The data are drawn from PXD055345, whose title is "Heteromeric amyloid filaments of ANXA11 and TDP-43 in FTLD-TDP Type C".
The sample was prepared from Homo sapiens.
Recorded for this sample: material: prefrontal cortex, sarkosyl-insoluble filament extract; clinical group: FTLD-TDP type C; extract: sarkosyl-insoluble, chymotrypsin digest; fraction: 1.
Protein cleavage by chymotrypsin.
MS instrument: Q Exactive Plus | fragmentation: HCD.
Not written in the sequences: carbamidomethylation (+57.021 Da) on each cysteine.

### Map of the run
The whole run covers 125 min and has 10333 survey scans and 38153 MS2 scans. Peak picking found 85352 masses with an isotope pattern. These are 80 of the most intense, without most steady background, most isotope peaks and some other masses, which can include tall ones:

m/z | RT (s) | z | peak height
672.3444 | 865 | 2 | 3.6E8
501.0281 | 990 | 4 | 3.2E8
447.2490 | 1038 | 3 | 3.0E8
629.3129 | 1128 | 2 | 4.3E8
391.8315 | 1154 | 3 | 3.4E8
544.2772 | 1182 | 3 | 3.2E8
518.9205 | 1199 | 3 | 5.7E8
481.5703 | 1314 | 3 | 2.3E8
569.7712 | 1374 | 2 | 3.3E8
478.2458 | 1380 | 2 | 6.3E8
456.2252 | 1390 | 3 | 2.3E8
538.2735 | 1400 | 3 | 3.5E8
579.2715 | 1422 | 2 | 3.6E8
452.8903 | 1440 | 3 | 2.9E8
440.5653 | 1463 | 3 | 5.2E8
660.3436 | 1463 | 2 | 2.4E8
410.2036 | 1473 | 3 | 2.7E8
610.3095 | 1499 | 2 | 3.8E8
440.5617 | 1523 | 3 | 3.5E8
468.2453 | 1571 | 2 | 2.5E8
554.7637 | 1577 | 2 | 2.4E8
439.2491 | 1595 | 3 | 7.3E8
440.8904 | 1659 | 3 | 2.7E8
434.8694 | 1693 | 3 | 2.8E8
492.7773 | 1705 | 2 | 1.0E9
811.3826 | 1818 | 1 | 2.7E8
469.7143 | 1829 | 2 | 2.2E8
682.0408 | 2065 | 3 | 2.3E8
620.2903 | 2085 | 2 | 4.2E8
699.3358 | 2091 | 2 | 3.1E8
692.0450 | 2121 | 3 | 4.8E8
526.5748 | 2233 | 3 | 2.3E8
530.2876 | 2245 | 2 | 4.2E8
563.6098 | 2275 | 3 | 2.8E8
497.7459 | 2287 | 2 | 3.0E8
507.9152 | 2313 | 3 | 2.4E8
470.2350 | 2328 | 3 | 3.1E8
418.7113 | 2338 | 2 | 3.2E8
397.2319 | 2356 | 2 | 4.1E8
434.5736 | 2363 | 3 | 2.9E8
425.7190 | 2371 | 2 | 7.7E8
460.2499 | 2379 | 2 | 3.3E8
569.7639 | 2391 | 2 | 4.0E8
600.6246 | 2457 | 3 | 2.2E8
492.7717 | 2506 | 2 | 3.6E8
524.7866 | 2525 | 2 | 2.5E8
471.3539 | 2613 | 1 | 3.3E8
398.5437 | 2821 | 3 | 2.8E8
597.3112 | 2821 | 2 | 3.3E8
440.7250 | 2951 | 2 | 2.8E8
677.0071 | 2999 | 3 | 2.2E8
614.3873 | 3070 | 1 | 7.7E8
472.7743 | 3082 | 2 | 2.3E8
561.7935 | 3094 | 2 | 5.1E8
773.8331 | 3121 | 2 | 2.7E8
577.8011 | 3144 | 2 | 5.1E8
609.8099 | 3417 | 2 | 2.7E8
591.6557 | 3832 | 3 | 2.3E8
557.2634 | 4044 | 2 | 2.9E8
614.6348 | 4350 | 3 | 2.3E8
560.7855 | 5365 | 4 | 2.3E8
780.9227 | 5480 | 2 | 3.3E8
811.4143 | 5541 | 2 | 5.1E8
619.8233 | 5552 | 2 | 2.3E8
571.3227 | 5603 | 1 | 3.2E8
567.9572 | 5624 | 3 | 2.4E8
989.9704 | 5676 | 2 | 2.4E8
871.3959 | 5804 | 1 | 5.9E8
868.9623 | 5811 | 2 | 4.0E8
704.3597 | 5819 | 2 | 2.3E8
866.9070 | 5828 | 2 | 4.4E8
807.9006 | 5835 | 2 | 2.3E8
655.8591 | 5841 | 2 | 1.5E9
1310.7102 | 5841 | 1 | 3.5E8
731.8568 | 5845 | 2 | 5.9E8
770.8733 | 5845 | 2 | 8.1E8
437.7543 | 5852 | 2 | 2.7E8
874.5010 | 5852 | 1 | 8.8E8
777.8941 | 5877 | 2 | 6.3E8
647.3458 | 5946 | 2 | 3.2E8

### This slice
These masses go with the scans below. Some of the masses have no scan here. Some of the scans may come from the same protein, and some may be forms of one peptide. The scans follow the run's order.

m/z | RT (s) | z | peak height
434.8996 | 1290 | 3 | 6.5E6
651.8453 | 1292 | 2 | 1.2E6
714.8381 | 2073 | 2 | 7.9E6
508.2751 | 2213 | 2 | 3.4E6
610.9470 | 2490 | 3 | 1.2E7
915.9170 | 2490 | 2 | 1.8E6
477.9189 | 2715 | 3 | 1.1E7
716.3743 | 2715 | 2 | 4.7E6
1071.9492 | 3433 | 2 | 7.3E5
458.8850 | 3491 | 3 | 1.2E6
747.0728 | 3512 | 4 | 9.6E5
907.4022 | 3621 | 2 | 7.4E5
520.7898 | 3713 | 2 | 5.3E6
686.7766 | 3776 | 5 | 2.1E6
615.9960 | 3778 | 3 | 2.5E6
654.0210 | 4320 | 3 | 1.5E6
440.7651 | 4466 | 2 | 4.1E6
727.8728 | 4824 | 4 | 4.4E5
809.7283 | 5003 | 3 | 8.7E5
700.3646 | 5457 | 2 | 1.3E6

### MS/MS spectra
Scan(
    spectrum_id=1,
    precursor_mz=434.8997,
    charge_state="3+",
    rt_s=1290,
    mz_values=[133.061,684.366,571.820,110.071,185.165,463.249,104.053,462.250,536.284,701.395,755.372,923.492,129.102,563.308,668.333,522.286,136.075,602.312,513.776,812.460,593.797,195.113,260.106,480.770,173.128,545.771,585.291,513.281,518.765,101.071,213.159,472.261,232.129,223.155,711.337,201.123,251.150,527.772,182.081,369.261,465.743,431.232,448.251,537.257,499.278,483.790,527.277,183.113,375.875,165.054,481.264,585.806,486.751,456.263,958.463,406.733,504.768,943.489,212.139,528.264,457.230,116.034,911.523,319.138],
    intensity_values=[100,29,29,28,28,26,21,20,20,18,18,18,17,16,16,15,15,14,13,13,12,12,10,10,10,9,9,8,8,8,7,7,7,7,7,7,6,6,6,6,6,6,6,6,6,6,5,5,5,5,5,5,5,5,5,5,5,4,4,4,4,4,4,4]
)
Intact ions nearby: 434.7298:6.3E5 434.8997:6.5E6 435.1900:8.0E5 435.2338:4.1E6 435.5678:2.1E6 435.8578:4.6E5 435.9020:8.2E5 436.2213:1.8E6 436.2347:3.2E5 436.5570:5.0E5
Identified fragments: 133.061 y1, 232.129 y2, 545.771 y9(2+), 602.312 y10(2+), 213.159 b2, 369.261 b3, 684.366 b6, 812.460 b7, 406.733 b7(2+), 943.489 b8, 472.261 b8(2+), 536.284 b9(2+), 116.034 y1-17, 537.257 y9-17(2+), 593.797 y10-17(2+), 463.249 b8-18(2+), 527.277 b9-18(2+), 527.772 b9-17(2+), 185.165 a2, 260.106 MQ internal, 101.071 imm Q, 104.053 imm M
Best hit: VIREGEKMQVN
Assignment confidence: secure, 99%

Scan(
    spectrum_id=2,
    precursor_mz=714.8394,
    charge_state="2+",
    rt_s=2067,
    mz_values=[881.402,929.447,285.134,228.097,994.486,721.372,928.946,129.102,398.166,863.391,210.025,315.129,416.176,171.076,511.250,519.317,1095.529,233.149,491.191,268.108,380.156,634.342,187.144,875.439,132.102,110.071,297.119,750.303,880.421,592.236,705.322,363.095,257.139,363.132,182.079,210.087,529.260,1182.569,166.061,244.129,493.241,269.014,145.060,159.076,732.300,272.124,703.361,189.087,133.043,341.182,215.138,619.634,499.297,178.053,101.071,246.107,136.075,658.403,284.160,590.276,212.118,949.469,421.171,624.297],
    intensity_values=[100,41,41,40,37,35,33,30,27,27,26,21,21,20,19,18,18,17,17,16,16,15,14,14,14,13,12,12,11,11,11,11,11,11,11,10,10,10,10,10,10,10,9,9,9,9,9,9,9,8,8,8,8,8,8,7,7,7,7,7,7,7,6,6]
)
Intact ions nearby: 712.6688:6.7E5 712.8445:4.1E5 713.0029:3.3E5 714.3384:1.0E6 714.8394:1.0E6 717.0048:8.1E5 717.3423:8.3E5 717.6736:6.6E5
Identified fragments: 132.102 y1, 233.149 y2, 519.317 y5, 634.342 y6, 721.372 y7, 881.402 y8, 994.486 y9, 1095.529 y10, 1182.569 y11, 145.060 b2, 246.107 b3, 215.138 y2-18, 703.361 y7-18, 863.391 y8-18, 228.097 b3-18, 315.129 b4-18, 416.176 b5-18, 529.260 b6-18, 159.076 TG internal, 171.076 ST-18 internal, 189.087 ST internal, 244.129 DK internal, 363.095 CSD internal, 491.191 CSDK internal, 133.043 imm C(cam)
Best hit: GSTSTICSDKTGTL via the M+1 peak
Assignment confidence: secure, 99%

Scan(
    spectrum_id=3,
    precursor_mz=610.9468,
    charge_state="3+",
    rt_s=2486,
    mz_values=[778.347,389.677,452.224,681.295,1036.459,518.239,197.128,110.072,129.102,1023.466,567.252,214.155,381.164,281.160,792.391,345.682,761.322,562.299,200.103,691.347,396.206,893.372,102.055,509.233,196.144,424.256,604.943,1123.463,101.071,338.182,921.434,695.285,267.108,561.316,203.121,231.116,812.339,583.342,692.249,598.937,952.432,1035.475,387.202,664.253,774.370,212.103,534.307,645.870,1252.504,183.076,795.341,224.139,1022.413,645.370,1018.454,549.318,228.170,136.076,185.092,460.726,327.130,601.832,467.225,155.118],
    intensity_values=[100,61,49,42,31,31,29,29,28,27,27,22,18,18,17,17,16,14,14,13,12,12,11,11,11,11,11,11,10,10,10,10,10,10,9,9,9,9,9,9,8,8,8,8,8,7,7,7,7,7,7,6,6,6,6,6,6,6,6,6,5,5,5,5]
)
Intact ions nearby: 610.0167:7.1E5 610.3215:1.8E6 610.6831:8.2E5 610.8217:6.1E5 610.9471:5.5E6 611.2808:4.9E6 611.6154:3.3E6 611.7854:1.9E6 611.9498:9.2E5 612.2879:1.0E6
Identified fragments: 338.182 y2, 452.224 y3, 567.252 y4, 681.295 y5, 778.347 y6, 389.677 y6(2+), 893.372 y7, 1022.413 y8, 1123.463 y9, 1252.504 y10, 695.285 y11(2+), 795.341 y13(2+), 761.322 y6-17, 381.164 y6-17(2+), 224.139 b2-18, 424.256 b4-18, 561.316 b5-18, 562.299 b5-17, 281.160 b5-18(2+), 345.682 b6-18(2+), 792.391 b7-17, 396.206 b7-18(2+), 921.434 b8-17, 460.726 b8-18(2+), 1035.475 b9-18, 1036.459 b9-17, 518.239 b9-18(2+), 101.071 a1, 214.155 a2, 604.943 precursor-18(3+), 212.103 PN internal, 267.108 HE internal, 327.130 DPN internal, 467.225 SIHE internal, 102.055 imm E, 110.072 imm H, 136.076 imm Y
Best hit: QLSIHETEDPNDNRY
Assignment confidence: secure, 99%

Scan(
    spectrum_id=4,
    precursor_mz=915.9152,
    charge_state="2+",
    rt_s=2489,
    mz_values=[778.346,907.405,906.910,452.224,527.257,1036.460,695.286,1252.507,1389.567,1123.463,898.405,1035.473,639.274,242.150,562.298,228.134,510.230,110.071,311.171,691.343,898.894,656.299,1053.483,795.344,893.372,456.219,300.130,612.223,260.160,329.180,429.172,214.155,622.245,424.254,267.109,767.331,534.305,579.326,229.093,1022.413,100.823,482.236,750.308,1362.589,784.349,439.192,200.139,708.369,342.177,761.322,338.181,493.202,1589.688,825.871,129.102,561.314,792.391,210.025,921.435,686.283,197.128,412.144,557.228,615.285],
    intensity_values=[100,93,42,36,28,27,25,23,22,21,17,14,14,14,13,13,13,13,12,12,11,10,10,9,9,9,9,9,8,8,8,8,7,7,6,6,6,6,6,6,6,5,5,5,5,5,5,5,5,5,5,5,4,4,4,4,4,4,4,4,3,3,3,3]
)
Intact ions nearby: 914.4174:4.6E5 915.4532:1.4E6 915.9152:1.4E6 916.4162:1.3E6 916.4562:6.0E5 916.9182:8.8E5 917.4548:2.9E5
Same neutral mass as scan 3, at another charge and at about the same time. Shared peaks include that scan's y3, y6, y7, y8, y9, y10, y11(2+) and y13(2+).
Identified fragments: 338.181 y2, 452.224 y3, 778.346 y6, 893.372 y7, 1022.413 y8, 1123.463 y9, 1252.507 y10, 1389.567 y11, 695.286 y11(2+), 1589.688 y13, 795.344 y13(2+), 242.150 b2, 329.180 b3, 579.326 b5, 708.369 b6, 1053.483 b9, 761.322 y6-17, 686.283 y11-18(2+), 311.171 b3-18, 424.254 b4-18, 561.314 b5-18, 562.298 b5-17, 691.343 b6-17, 792.391 b7-17, 921.435 b8-17, 1035.473 b9-18, 1036.460 b9-17, 1362.589 b12-17, 214.155 a2, 906.910 precursor-18(2+), 907.405 precursor-17(2+), 267.109 HE internal, 110.071 imm H
Best hit: QLSIHETEDPNDNRY
Assignment confidence: secure, 99%

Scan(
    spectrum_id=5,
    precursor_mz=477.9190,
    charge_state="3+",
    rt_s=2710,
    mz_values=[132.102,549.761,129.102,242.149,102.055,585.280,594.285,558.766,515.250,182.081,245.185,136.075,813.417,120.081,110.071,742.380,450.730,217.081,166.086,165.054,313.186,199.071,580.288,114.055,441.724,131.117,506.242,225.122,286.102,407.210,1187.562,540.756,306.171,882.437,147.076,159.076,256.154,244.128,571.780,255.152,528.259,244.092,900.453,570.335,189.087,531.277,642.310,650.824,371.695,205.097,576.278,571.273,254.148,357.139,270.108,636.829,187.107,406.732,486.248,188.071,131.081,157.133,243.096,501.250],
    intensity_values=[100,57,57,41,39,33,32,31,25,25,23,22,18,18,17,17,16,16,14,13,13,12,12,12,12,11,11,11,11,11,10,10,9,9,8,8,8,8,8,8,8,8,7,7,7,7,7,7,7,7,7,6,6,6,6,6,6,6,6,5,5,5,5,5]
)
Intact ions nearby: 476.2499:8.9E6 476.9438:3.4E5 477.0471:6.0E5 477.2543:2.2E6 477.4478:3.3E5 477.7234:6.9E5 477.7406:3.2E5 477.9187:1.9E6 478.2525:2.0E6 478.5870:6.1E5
Identified fragments: 132.102 y1, 245.185 y2, 570.335 b5, 742.380 b7, 371.695 b7(2+), 813.417 b8, 407.210 b8(2+), 900.453 b9, 450.730 b9(2+), 515.250 b10(2+), 558.766 b11(2+), 1187.562 b12, 594.285 b12(2+), 650.824 b13(2+), 882.437 b9-18, 441.724 b9-18(2+), 506.242 b10-18(2+), 549.761 b11-18(2+), 585.280 b12-18(2+), 642.310 b13-17(2+), 131.081 AS-28 internal, 159.076 AS internal, 189.087 SE-28 internal, 199.071 SE-18 internal, 217.081 SE internal, 244.092 AGD internal, 102.055 imm E
Best hit: KRDVAGDASESALL
Assignment confidence: secure, 99%

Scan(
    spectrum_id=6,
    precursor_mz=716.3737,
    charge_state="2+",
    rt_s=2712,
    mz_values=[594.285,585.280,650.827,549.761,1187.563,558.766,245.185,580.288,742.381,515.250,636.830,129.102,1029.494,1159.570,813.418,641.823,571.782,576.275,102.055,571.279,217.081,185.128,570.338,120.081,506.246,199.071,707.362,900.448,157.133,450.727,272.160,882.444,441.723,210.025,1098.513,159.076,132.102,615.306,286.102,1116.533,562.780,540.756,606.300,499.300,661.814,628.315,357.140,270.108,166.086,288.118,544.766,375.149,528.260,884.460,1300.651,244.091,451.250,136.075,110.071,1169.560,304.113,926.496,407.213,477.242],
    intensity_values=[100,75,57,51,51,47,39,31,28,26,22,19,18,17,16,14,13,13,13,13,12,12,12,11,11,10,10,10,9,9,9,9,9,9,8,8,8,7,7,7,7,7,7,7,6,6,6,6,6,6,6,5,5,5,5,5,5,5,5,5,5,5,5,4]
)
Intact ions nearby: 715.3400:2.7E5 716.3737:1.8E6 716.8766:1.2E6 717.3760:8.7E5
The same neutral mass as scan 5, in a different charge state and at about the same time. The peaks in common include that scan's b9(2+), b10(2+), b11(2+), b12, b12(2+), b13(2+), y1 and y2.
Identified fragments: 132.102 y1, 245.185 y2, 499.300 b4, 570.338 b5, 742.381 b7, 813.418 b8, 407.213 b8(2+), 900.448 b9, 450.727 b9(2+), 1029.494 b10, 515.250 b10(2+), 1116.533 b11, 558.766 b11(2+), 1187.563 b12, 594.285 b12(2+), 1300.651 b13, 650.827 b13(2+), 882.444 b9-18, 441.723 b9-18(2+), 506.246 b10-18(2+), 1098.513 b11-18, 549.761 b11-18(2+), 1169.560 b12-18, 585.280 b12-18(2+), 641.823 b13-18(2+), 1159.570 a12, 707.362 precursor-18(2+), 157.133 AL-28 internal, 159.076 AS internal, 185.128 AL internal, 199.071 SE-18 internal, 217.081 SE internal, 244.091 AGD internal, 270.108 ASE-18 internal, 272.160 SAL internal, 286.102 SES-18 internal, 288.118 ASE internal, 304.113 SES internal, 375.149 ASES internal, 102.055 imm E
Best hit: KRDVAGDASESALL
Assignment confidence: secure, 99%

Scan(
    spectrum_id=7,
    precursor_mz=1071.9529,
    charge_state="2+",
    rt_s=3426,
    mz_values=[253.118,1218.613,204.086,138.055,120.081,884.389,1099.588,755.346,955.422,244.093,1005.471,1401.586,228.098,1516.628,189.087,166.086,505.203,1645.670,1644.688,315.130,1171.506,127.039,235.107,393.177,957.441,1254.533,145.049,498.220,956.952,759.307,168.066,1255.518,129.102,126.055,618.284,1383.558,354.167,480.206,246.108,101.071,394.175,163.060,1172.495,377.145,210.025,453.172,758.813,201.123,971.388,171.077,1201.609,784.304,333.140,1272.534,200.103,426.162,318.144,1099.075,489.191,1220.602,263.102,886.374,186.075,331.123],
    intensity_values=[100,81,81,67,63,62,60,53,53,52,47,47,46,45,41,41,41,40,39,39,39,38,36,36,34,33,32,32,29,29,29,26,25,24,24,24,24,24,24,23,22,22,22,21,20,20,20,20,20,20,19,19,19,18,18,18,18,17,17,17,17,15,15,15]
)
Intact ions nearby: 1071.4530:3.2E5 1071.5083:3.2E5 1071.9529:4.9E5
Identified fragments: 166.086 y1, 253.118 y2, 354.167 y3, 498.220 y5, 971.388 y9, 263.102 b2, 377.145 b3, 505.203 b4, 618.284 b5, 755.346 b6, 884.389 b7, 955.422 b8, 1171.506 b10, 1272.534 b11, 1401.586 b12, 1516.628 b13, 758.813 b13(2+), 1644.688 b14, 393.177 y4-18, 480.206 y5-18, 1254.533 b11-18, 1255.518 b11-17, 1383.558 b12-18, 235.107 a2, 171.077 TS-18 internal, 189.087 TS internal, 228.098 SGT-18 internal, 244.093 DQ internal, 246.108 SGT internal, 331.123 DQS internal, 333.140 SGTS internal, 453.172 HEAD internal, 101.071 imm Q, 120.081 imm F
Best hit: FDNQIHEADTTEDQSGTSF via the M+1 peak
Assignment confidence: secure, 99%

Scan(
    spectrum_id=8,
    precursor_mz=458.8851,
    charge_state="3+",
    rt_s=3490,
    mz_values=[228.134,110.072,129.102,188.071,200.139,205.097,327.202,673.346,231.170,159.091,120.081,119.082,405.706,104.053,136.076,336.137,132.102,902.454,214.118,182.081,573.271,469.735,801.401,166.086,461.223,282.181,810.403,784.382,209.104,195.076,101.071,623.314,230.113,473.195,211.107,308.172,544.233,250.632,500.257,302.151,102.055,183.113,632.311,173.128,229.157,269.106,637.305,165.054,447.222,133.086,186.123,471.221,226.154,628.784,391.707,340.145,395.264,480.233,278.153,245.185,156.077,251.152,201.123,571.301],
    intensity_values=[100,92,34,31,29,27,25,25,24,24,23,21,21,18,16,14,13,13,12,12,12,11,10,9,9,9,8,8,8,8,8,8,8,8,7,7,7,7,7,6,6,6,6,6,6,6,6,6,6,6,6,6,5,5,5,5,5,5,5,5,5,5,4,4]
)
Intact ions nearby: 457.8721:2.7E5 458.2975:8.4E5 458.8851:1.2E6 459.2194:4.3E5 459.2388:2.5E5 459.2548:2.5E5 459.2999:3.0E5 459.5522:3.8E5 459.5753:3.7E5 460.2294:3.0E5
Identified fragments: 205.097 y1, 336.137 y2, 473.195 y3, 544.233 y4, 573.271 y9(2+), 637.305 y10(2+), 230.113 b2, 500.257 b4, 250.632 b4(2+), 902.454 b8, 628.784 y10-17(2+), 308.172 VAH internal, 340.145 AHM internal, 101.071 imm Q, 104.053 imm M, 110.072 imm H, 159.091 imm W
Best hit: TQNRMTVAHMW
Assignment confidence: secure, 99%

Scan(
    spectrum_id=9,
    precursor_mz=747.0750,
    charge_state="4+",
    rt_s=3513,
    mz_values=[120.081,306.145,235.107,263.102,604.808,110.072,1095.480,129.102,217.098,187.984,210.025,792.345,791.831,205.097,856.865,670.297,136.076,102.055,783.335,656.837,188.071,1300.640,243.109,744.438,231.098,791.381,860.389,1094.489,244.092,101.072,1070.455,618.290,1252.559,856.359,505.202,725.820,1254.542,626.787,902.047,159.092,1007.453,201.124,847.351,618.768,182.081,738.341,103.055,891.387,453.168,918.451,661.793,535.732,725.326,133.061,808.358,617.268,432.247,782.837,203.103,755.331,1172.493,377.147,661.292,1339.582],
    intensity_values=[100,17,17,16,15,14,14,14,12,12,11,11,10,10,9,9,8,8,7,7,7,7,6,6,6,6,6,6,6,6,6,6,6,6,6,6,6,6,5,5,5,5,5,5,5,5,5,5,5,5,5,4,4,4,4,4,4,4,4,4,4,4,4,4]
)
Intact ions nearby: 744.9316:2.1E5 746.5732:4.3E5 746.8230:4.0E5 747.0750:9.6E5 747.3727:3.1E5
Identified fragments: 205.097 y1, 306.145 y2, 617.268 y5, 860.389 y7, 1007.453 y8, 1094.489 y9, 1252.559 y11, 626.787 y11(2+), 1339.582 y12, 670.297 y12(2+), 791.831 y14(2+), 856.359 y15(2+), 263.102 b2, 377.147 b3, 505.202 b4, 618.290 b5, 1070.455 b9, 535.732 b9(2+), 661.292 y12-18(2+), 661.793 y12-17(2+), 725.326 y13-18(2+), 725.820 y13-17(2+), 782.837 y14-18(2+), 783.335 y14-17(2+), 847.351 y15-18(2+), 1254.542 b11-18, 235.107 a2, 203.103 TT internal, 231.098 TE internal, 243.109 NQ internal, 244.092 DQ internal, 101.072 imm Q, 102.055 imm E, 110.072 imm H, 120.081 imm F, 159.092 imm W, 856.865 y15(2+) 13C
Best hit: FDNQIHEADTTEDQSGTSFDKSSHTW via the M+2 peak
Assignment confidence: secure, 99%

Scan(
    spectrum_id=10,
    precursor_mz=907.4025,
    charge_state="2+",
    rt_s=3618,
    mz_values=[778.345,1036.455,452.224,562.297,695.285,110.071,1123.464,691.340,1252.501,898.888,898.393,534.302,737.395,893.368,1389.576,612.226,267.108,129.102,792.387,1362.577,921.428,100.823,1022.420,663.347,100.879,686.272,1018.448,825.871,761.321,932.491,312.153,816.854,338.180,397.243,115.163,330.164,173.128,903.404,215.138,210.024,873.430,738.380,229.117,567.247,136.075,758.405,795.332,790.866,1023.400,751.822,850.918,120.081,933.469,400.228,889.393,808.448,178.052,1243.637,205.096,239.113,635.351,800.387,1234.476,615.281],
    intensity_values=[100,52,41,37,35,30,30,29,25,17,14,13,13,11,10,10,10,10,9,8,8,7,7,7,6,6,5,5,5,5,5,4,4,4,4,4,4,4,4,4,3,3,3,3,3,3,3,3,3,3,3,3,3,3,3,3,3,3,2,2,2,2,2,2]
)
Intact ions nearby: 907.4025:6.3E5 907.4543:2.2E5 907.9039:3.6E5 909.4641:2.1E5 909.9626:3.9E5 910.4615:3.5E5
Compared with scan 4, this peptide measures about 17.03 Da lighter. Shared peaks include scan 4's y6, y7, y8, y9, y10, y11, y11(2+) and y13(2+). Shifted by that mass: that scan's b3 to 312.153, b5 to 562.297, b6 to 691.340, b9 to 1036.455.
Identified fragments: 338.180 y2, 452.224 y3, 567.247 y4, 778.345 y6, 893.368 y7, 1022.420 y8, 1123.464 y9, 1252.501 y10, 1389.576 y11, 695.285 y11(2+), 751.822 y12(2+), 795.332 y13(2+), 312.153 b3, 562.297 b5, 691.340 b6, 792.387 b7, 921.428 b8, 1036.455 b9, 1362.577 b12, 816.854 b14(2+), 761.321 y6-17, 1234.476 y10-18, 686.272 y11-18(2+), 903.404 b8-18, 1018.448 b9-18, 615.281 b11-18(2+), 534.302 a5, 663.347 a6, 898.393 precursor-18(2+), 898.888 precursor-17(2+), 239.113 HE-28 internal, 267.108 HE internal, 110.071 imm H, 136.075 imm Y
Best hit: [Gln->pyro-Glu]-QLSIHETEDPNDNRY
Assignment confidence: secure, 99%

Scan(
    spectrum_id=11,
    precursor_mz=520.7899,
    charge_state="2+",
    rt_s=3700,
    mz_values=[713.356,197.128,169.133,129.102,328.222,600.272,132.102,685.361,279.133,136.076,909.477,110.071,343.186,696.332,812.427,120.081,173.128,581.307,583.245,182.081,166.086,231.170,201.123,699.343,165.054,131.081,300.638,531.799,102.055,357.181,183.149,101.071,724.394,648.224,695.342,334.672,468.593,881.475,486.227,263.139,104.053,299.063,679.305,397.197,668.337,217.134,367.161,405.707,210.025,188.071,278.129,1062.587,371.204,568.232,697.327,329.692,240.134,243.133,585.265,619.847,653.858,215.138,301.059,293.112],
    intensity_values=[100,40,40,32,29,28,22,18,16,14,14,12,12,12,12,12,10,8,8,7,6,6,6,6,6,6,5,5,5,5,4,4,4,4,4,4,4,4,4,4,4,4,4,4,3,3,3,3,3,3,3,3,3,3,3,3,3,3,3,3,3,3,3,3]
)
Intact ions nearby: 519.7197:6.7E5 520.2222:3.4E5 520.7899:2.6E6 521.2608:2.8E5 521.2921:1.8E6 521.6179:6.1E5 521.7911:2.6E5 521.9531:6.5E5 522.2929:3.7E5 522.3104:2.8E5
Identified fragments: 132.102 y1, 231.170 y2, 328.222 y3, 371.204 b4, 486.227 b5, 600.272 b6, 300.638 b6(2+), 713.356 b7, 357.181 b7(2+), 405.707 b8(2+), 909.477 b9, 583.245 b6-17, 695.342 b7-18, 696.332 b7-17, 397.197 b8-17(2+), 685.361 a7, 169.133 PV-28 internal, 197.128 PV internal, 101.071 imm Q
Best hit: KGGQDNIPVL
Assignment confidence: secure, 99%

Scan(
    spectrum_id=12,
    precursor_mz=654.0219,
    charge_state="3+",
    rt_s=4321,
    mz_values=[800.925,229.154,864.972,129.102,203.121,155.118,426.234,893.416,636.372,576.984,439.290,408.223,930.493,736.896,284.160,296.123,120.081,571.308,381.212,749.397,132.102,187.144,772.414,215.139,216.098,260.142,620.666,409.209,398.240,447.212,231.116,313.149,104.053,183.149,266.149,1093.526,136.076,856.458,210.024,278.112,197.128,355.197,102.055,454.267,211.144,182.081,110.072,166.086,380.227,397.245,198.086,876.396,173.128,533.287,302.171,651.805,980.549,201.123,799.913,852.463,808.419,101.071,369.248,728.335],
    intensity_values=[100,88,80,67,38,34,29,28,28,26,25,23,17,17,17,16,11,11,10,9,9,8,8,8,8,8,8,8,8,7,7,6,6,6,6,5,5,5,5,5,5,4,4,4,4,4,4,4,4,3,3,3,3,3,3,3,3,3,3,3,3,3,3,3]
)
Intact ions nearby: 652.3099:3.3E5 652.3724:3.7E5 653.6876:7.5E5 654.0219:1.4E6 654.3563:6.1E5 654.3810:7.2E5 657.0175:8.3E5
Identified fragments: 132.102 y1, 749.397 y6, 736.896 y12(2+), 772.414 y13(2+), 800.925 y14(2+), 864.972 y15(2+), 576.984 y15(3+), 930.493 y16(2+), 620.666 y16(3+), 231.116 b2, 856.458 y15-17(2+), 426.234 b8-18(2+), 203.121 a2, 284.160 STI-18 internal, 302.171 STI internal, 102.055 imm E, 104.053 imm M
Best hit: VMKGAPERILDRCSTIL via the M+1 peak
Assignment confidence: probable, 90%

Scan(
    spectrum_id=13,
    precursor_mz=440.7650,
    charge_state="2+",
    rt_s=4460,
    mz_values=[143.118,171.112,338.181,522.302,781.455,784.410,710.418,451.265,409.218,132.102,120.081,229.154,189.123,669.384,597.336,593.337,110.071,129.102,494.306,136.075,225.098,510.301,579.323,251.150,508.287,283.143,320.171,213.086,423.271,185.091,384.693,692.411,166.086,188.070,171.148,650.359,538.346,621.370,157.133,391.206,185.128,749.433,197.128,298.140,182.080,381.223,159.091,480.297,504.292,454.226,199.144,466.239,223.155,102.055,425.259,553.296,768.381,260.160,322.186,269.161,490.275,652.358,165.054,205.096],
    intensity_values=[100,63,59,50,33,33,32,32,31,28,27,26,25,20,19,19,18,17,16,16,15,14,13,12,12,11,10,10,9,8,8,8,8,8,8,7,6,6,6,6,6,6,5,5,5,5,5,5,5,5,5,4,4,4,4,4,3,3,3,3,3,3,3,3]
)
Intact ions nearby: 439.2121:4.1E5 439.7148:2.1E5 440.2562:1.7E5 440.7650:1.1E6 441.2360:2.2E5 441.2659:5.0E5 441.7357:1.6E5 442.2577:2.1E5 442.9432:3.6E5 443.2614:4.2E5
Identified fragments: 132.102 y1, 189.123 y2, 260.160 y3, 510.301 y5, 597.336 y6, 710.418 y7, 781.455 y8, 171.112 b2, 508.287 b5, 621.370 b6, 692.411 b7, 749.433 b8, 579.323 y6-18, 490.275 b5-18, 143.118 a2, 157.133 AL-28 internal, 185.128 AL internal, 223.155 HI-28 internal, 225.098 SH internal, 251.150 HI internal, 320.171 LSH-18 internal, 322.186 HIA internal, 338.181 LSH internal, 409.218 ALSH internal, 451.265 LSHI internal, 110.071 imm H
Best hit: VALSHIAGL
Assignment confidence: secure, 99%

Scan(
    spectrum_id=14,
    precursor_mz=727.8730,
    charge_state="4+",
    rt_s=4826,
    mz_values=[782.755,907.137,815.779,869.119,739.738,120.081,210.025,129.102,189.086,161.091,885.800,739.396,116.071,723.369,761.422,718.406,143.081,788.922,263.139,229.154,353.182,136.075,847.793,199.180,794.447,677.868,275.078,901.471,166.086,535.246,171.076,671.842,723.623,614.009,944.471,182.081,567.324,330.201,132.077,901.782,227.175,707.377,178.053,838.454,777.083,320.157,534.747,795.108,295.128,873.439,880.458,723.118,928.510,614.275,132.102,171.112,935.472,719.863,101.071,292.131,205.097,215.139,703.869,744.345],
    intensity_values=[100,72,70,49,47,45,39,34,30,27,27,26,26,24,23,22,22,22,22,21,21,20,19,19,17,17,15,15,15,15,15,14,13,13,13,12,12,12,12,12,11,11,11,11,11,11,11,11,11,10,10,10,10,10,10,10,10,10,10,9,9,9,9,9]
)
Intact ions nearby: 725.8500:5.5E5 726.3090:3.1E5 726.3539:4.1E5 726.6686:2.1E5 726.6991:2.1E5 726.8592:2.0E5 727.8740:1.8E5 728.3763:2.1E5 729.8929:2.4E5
Identified fragments: 132.102 y1, 567.324 y10(2+), 703.869 y13(2+), 739.396 y14(2+), 788.922 y15(2+), 838.454 y16(2+), 739.738 y22(3+), 782.755 y23(3+), 815.779 y24(3+), 869.119 y25(3+), 907.137 y26(3+), 189.086 b2, 215.139 y2-18, 171.076 b2-18, 161.091 a2, 723.118 precursor-18(4+), 723.369 precursor-17(4+), 171.112 VA internal, 275.078 NC internal, 723.623 precursor-17(4+) 13C
Best hit: STNCVEGTARGVVVATGDRTVM[Oxidation]GRIATL via the M+1 peak
Assignment confidence: favoured, 75%
Other possibilities: STN[Deamidated]CVEGTARGVVVATGDRTVM[Oxidation]GRIATL (outside chance, 10%)

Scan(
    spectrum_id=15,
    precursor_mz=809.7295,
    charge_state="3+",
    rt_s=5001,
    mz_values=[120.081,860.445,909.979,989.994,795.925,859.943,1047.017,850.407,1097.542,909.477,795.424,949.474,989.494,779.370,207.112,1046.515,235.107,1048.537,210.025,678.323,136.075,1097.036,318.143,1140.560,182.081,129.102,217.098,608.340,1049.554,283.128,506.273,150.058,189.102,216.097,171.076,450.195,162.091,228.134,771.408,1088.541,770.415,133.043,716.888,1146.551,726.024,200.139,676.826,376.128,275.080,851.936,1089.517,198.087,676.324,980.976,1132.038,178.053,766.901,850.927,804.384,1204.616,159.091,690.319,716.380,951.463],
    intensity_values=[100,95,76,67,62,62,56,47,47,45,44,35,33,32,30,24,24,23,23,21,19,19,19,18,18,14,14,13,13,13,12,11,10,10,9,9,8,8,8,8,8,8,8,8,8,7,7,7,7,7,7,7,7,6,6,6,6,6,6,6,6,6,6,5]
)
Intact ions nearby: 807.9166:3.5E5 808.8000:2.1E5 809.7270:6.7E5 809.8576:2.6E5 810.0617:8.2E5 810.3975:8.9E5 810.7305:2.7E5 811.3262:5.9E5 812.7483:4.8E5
Identified fragments: 150.058 y1, 506.273 y4, 678.323 y6, 779.370 y7, 850.407 y8, 949.474 y9, 1048.537 y10, 1204.616 y12, 716.380 y14(2+), 766.901 y15(2+), 795.424 y16(2+), 859.943 y17(2+), 909.477 y18(2+), 989.494 y19(2+), 1046.515 y20(2+), 1097.036 y21(2+), 1140.560 y22(2+), 235.107 b2, 450.195 b4, 690.319 b13(2+), 850.927 y17-18(2+), 980.976 y19-17(2+), 1132.038 y22-17(2+), 217.098 b2-18, 318.143 b3-18, 207.112 a2, 198.087 TN-18 internal, 216.097 TN internal, 275.080 NC internal, 376.128 TNC internal, 120.081 imm F, 133.043 imm C(cam), 716.888 y14(2+) 13C, 795.925 y16(2+) 13C, 860.445 y17(2+) 13C, 909.979 y18(2+) 13C, 989.994 y19(2+) 13C, 1047.017 y20(2+) 13C, 1097.542 y21(2+) 13C
Best hit: FSTNCVEGTARGVVVATGDRTVM
Assignment confidence: secure, 99%

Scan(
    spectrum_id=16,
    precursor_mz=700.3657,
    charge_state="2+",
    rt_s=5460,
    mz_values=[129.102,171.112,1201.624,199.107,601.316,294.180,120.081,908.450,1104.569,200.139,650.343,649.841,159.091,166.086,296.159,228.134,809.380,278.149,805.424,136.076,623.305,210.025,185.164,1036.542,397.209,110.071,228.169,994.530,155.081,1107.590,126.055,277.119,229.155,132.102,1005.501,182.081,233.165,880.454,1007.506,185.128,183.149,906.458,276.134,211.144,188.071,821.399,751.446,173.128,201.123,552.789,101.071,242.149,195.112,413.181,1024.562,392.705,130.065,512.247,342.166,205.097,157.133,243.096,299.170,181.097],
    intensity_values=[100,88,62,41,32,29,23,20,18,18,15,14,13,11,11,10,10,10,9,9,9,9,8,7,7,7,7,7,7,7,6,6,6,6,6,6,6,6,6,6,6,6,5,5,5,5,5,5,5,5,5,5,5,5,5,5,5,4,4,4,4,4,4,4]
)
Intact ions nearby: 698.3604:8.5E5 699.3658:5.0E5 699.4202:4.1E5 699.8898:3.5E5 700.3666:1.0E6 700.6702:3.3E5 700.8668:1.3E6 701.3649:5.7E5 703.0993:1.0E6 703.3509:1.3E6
Identified fragments: 166.086 y1, 294.180 y2, 805.424 y6, 1007.506 y8, 1104.569 y9, 552.789 y9(2+), 1201.624 y10, 601.316 y10(2+), 649.841 y11(2+), 199.107 b2, 296.159 b3, 821.399 b8, 181.097 b2-18, 278.149 b3-18, 171.112 a2, 195.112 PP internal, 228.169 VK internal, 397.209 PPTT internal, 413.181 PEW internal, 512.247 PEWV internal, 623.305 PPTTPE internal, 120.081 imm F, 159.091 imm W, 650.343 y11(2+) 13C
Best hit: TPPPTTPEWVKF
Assignment confidence: secure, 99%

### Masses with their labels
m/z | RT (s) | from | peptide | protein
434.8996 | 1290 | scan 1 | VIREGEKMQVN | ATP1A3
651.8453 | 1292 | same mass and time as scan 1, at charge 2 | VIREGEKMQVN | ATP1A3
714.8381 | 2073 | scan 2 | GSTSTICSDKTGTL via the M+1 peak | ATP1A3 (or a close relative)
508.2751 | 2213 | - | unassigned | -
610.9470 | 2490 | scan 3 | QLSIHETEDPNDNRY | ATP1A3
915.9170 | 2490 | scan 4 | QLSIHETEDPNDNRY | ATP1A3
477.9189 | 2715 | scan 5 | KRDVAGDASESALL | ATP1A3
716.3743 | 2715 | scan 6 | KRDVAGDASESALL | ATP1A3
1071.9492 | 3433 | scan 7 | FDNQIHEADTTEDQSGTSF via the M+1 peak | ATP1A3
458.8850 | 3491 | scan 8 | TQNRMTVAHMW | ATP1A3 (or a close relative)
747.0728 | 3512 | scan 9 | FDNQIHEADTTEDQSGTSFDKSSHTW via the M+2 peak | ATP1A3
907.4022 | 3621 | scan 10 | [Gln->pyro-Glu]-QLSIHETEDPNDNRY | ATP1A3
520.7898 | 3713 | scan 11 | KGGQDNIPVL | ATP1A3
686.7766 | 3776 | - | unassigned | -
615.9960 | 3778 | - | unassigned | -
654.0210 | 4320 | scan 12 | VMKGAPERILDRCSTIL via the M+1 peak | ATP1A3 (or a close relative)
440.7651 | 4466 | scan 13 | VALSHIAGL | ATP1A3
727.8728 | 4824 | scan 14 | STNCVEGTARGVVVATGDRTVM[Oxidation]GRIATL via the M+1 peak (uncertain) | ATP1A3
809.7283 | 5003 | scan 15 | FSTNCVEGTARGVVVATGDRTVM | ATP1A3
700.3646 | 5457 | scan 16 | TPPPTTPEWVKF | ATP1A3 (or a close relative)

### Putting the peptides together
- Scans 1, 2, 3, 4, 5, 6, 7, 8, 9, 10, 11, 12, 13, 14, 15 and 16: 13 peptides of Sodium/potassium-transporting ATPase subunit alpha-3 (ATP1A3, P13637). These scans cover residues 71-82, 161-171, 235-263, 358-417, 424-447, 479-493 and 496-512 of its 1013 residues. 4 of the peptides could also come from a close relative.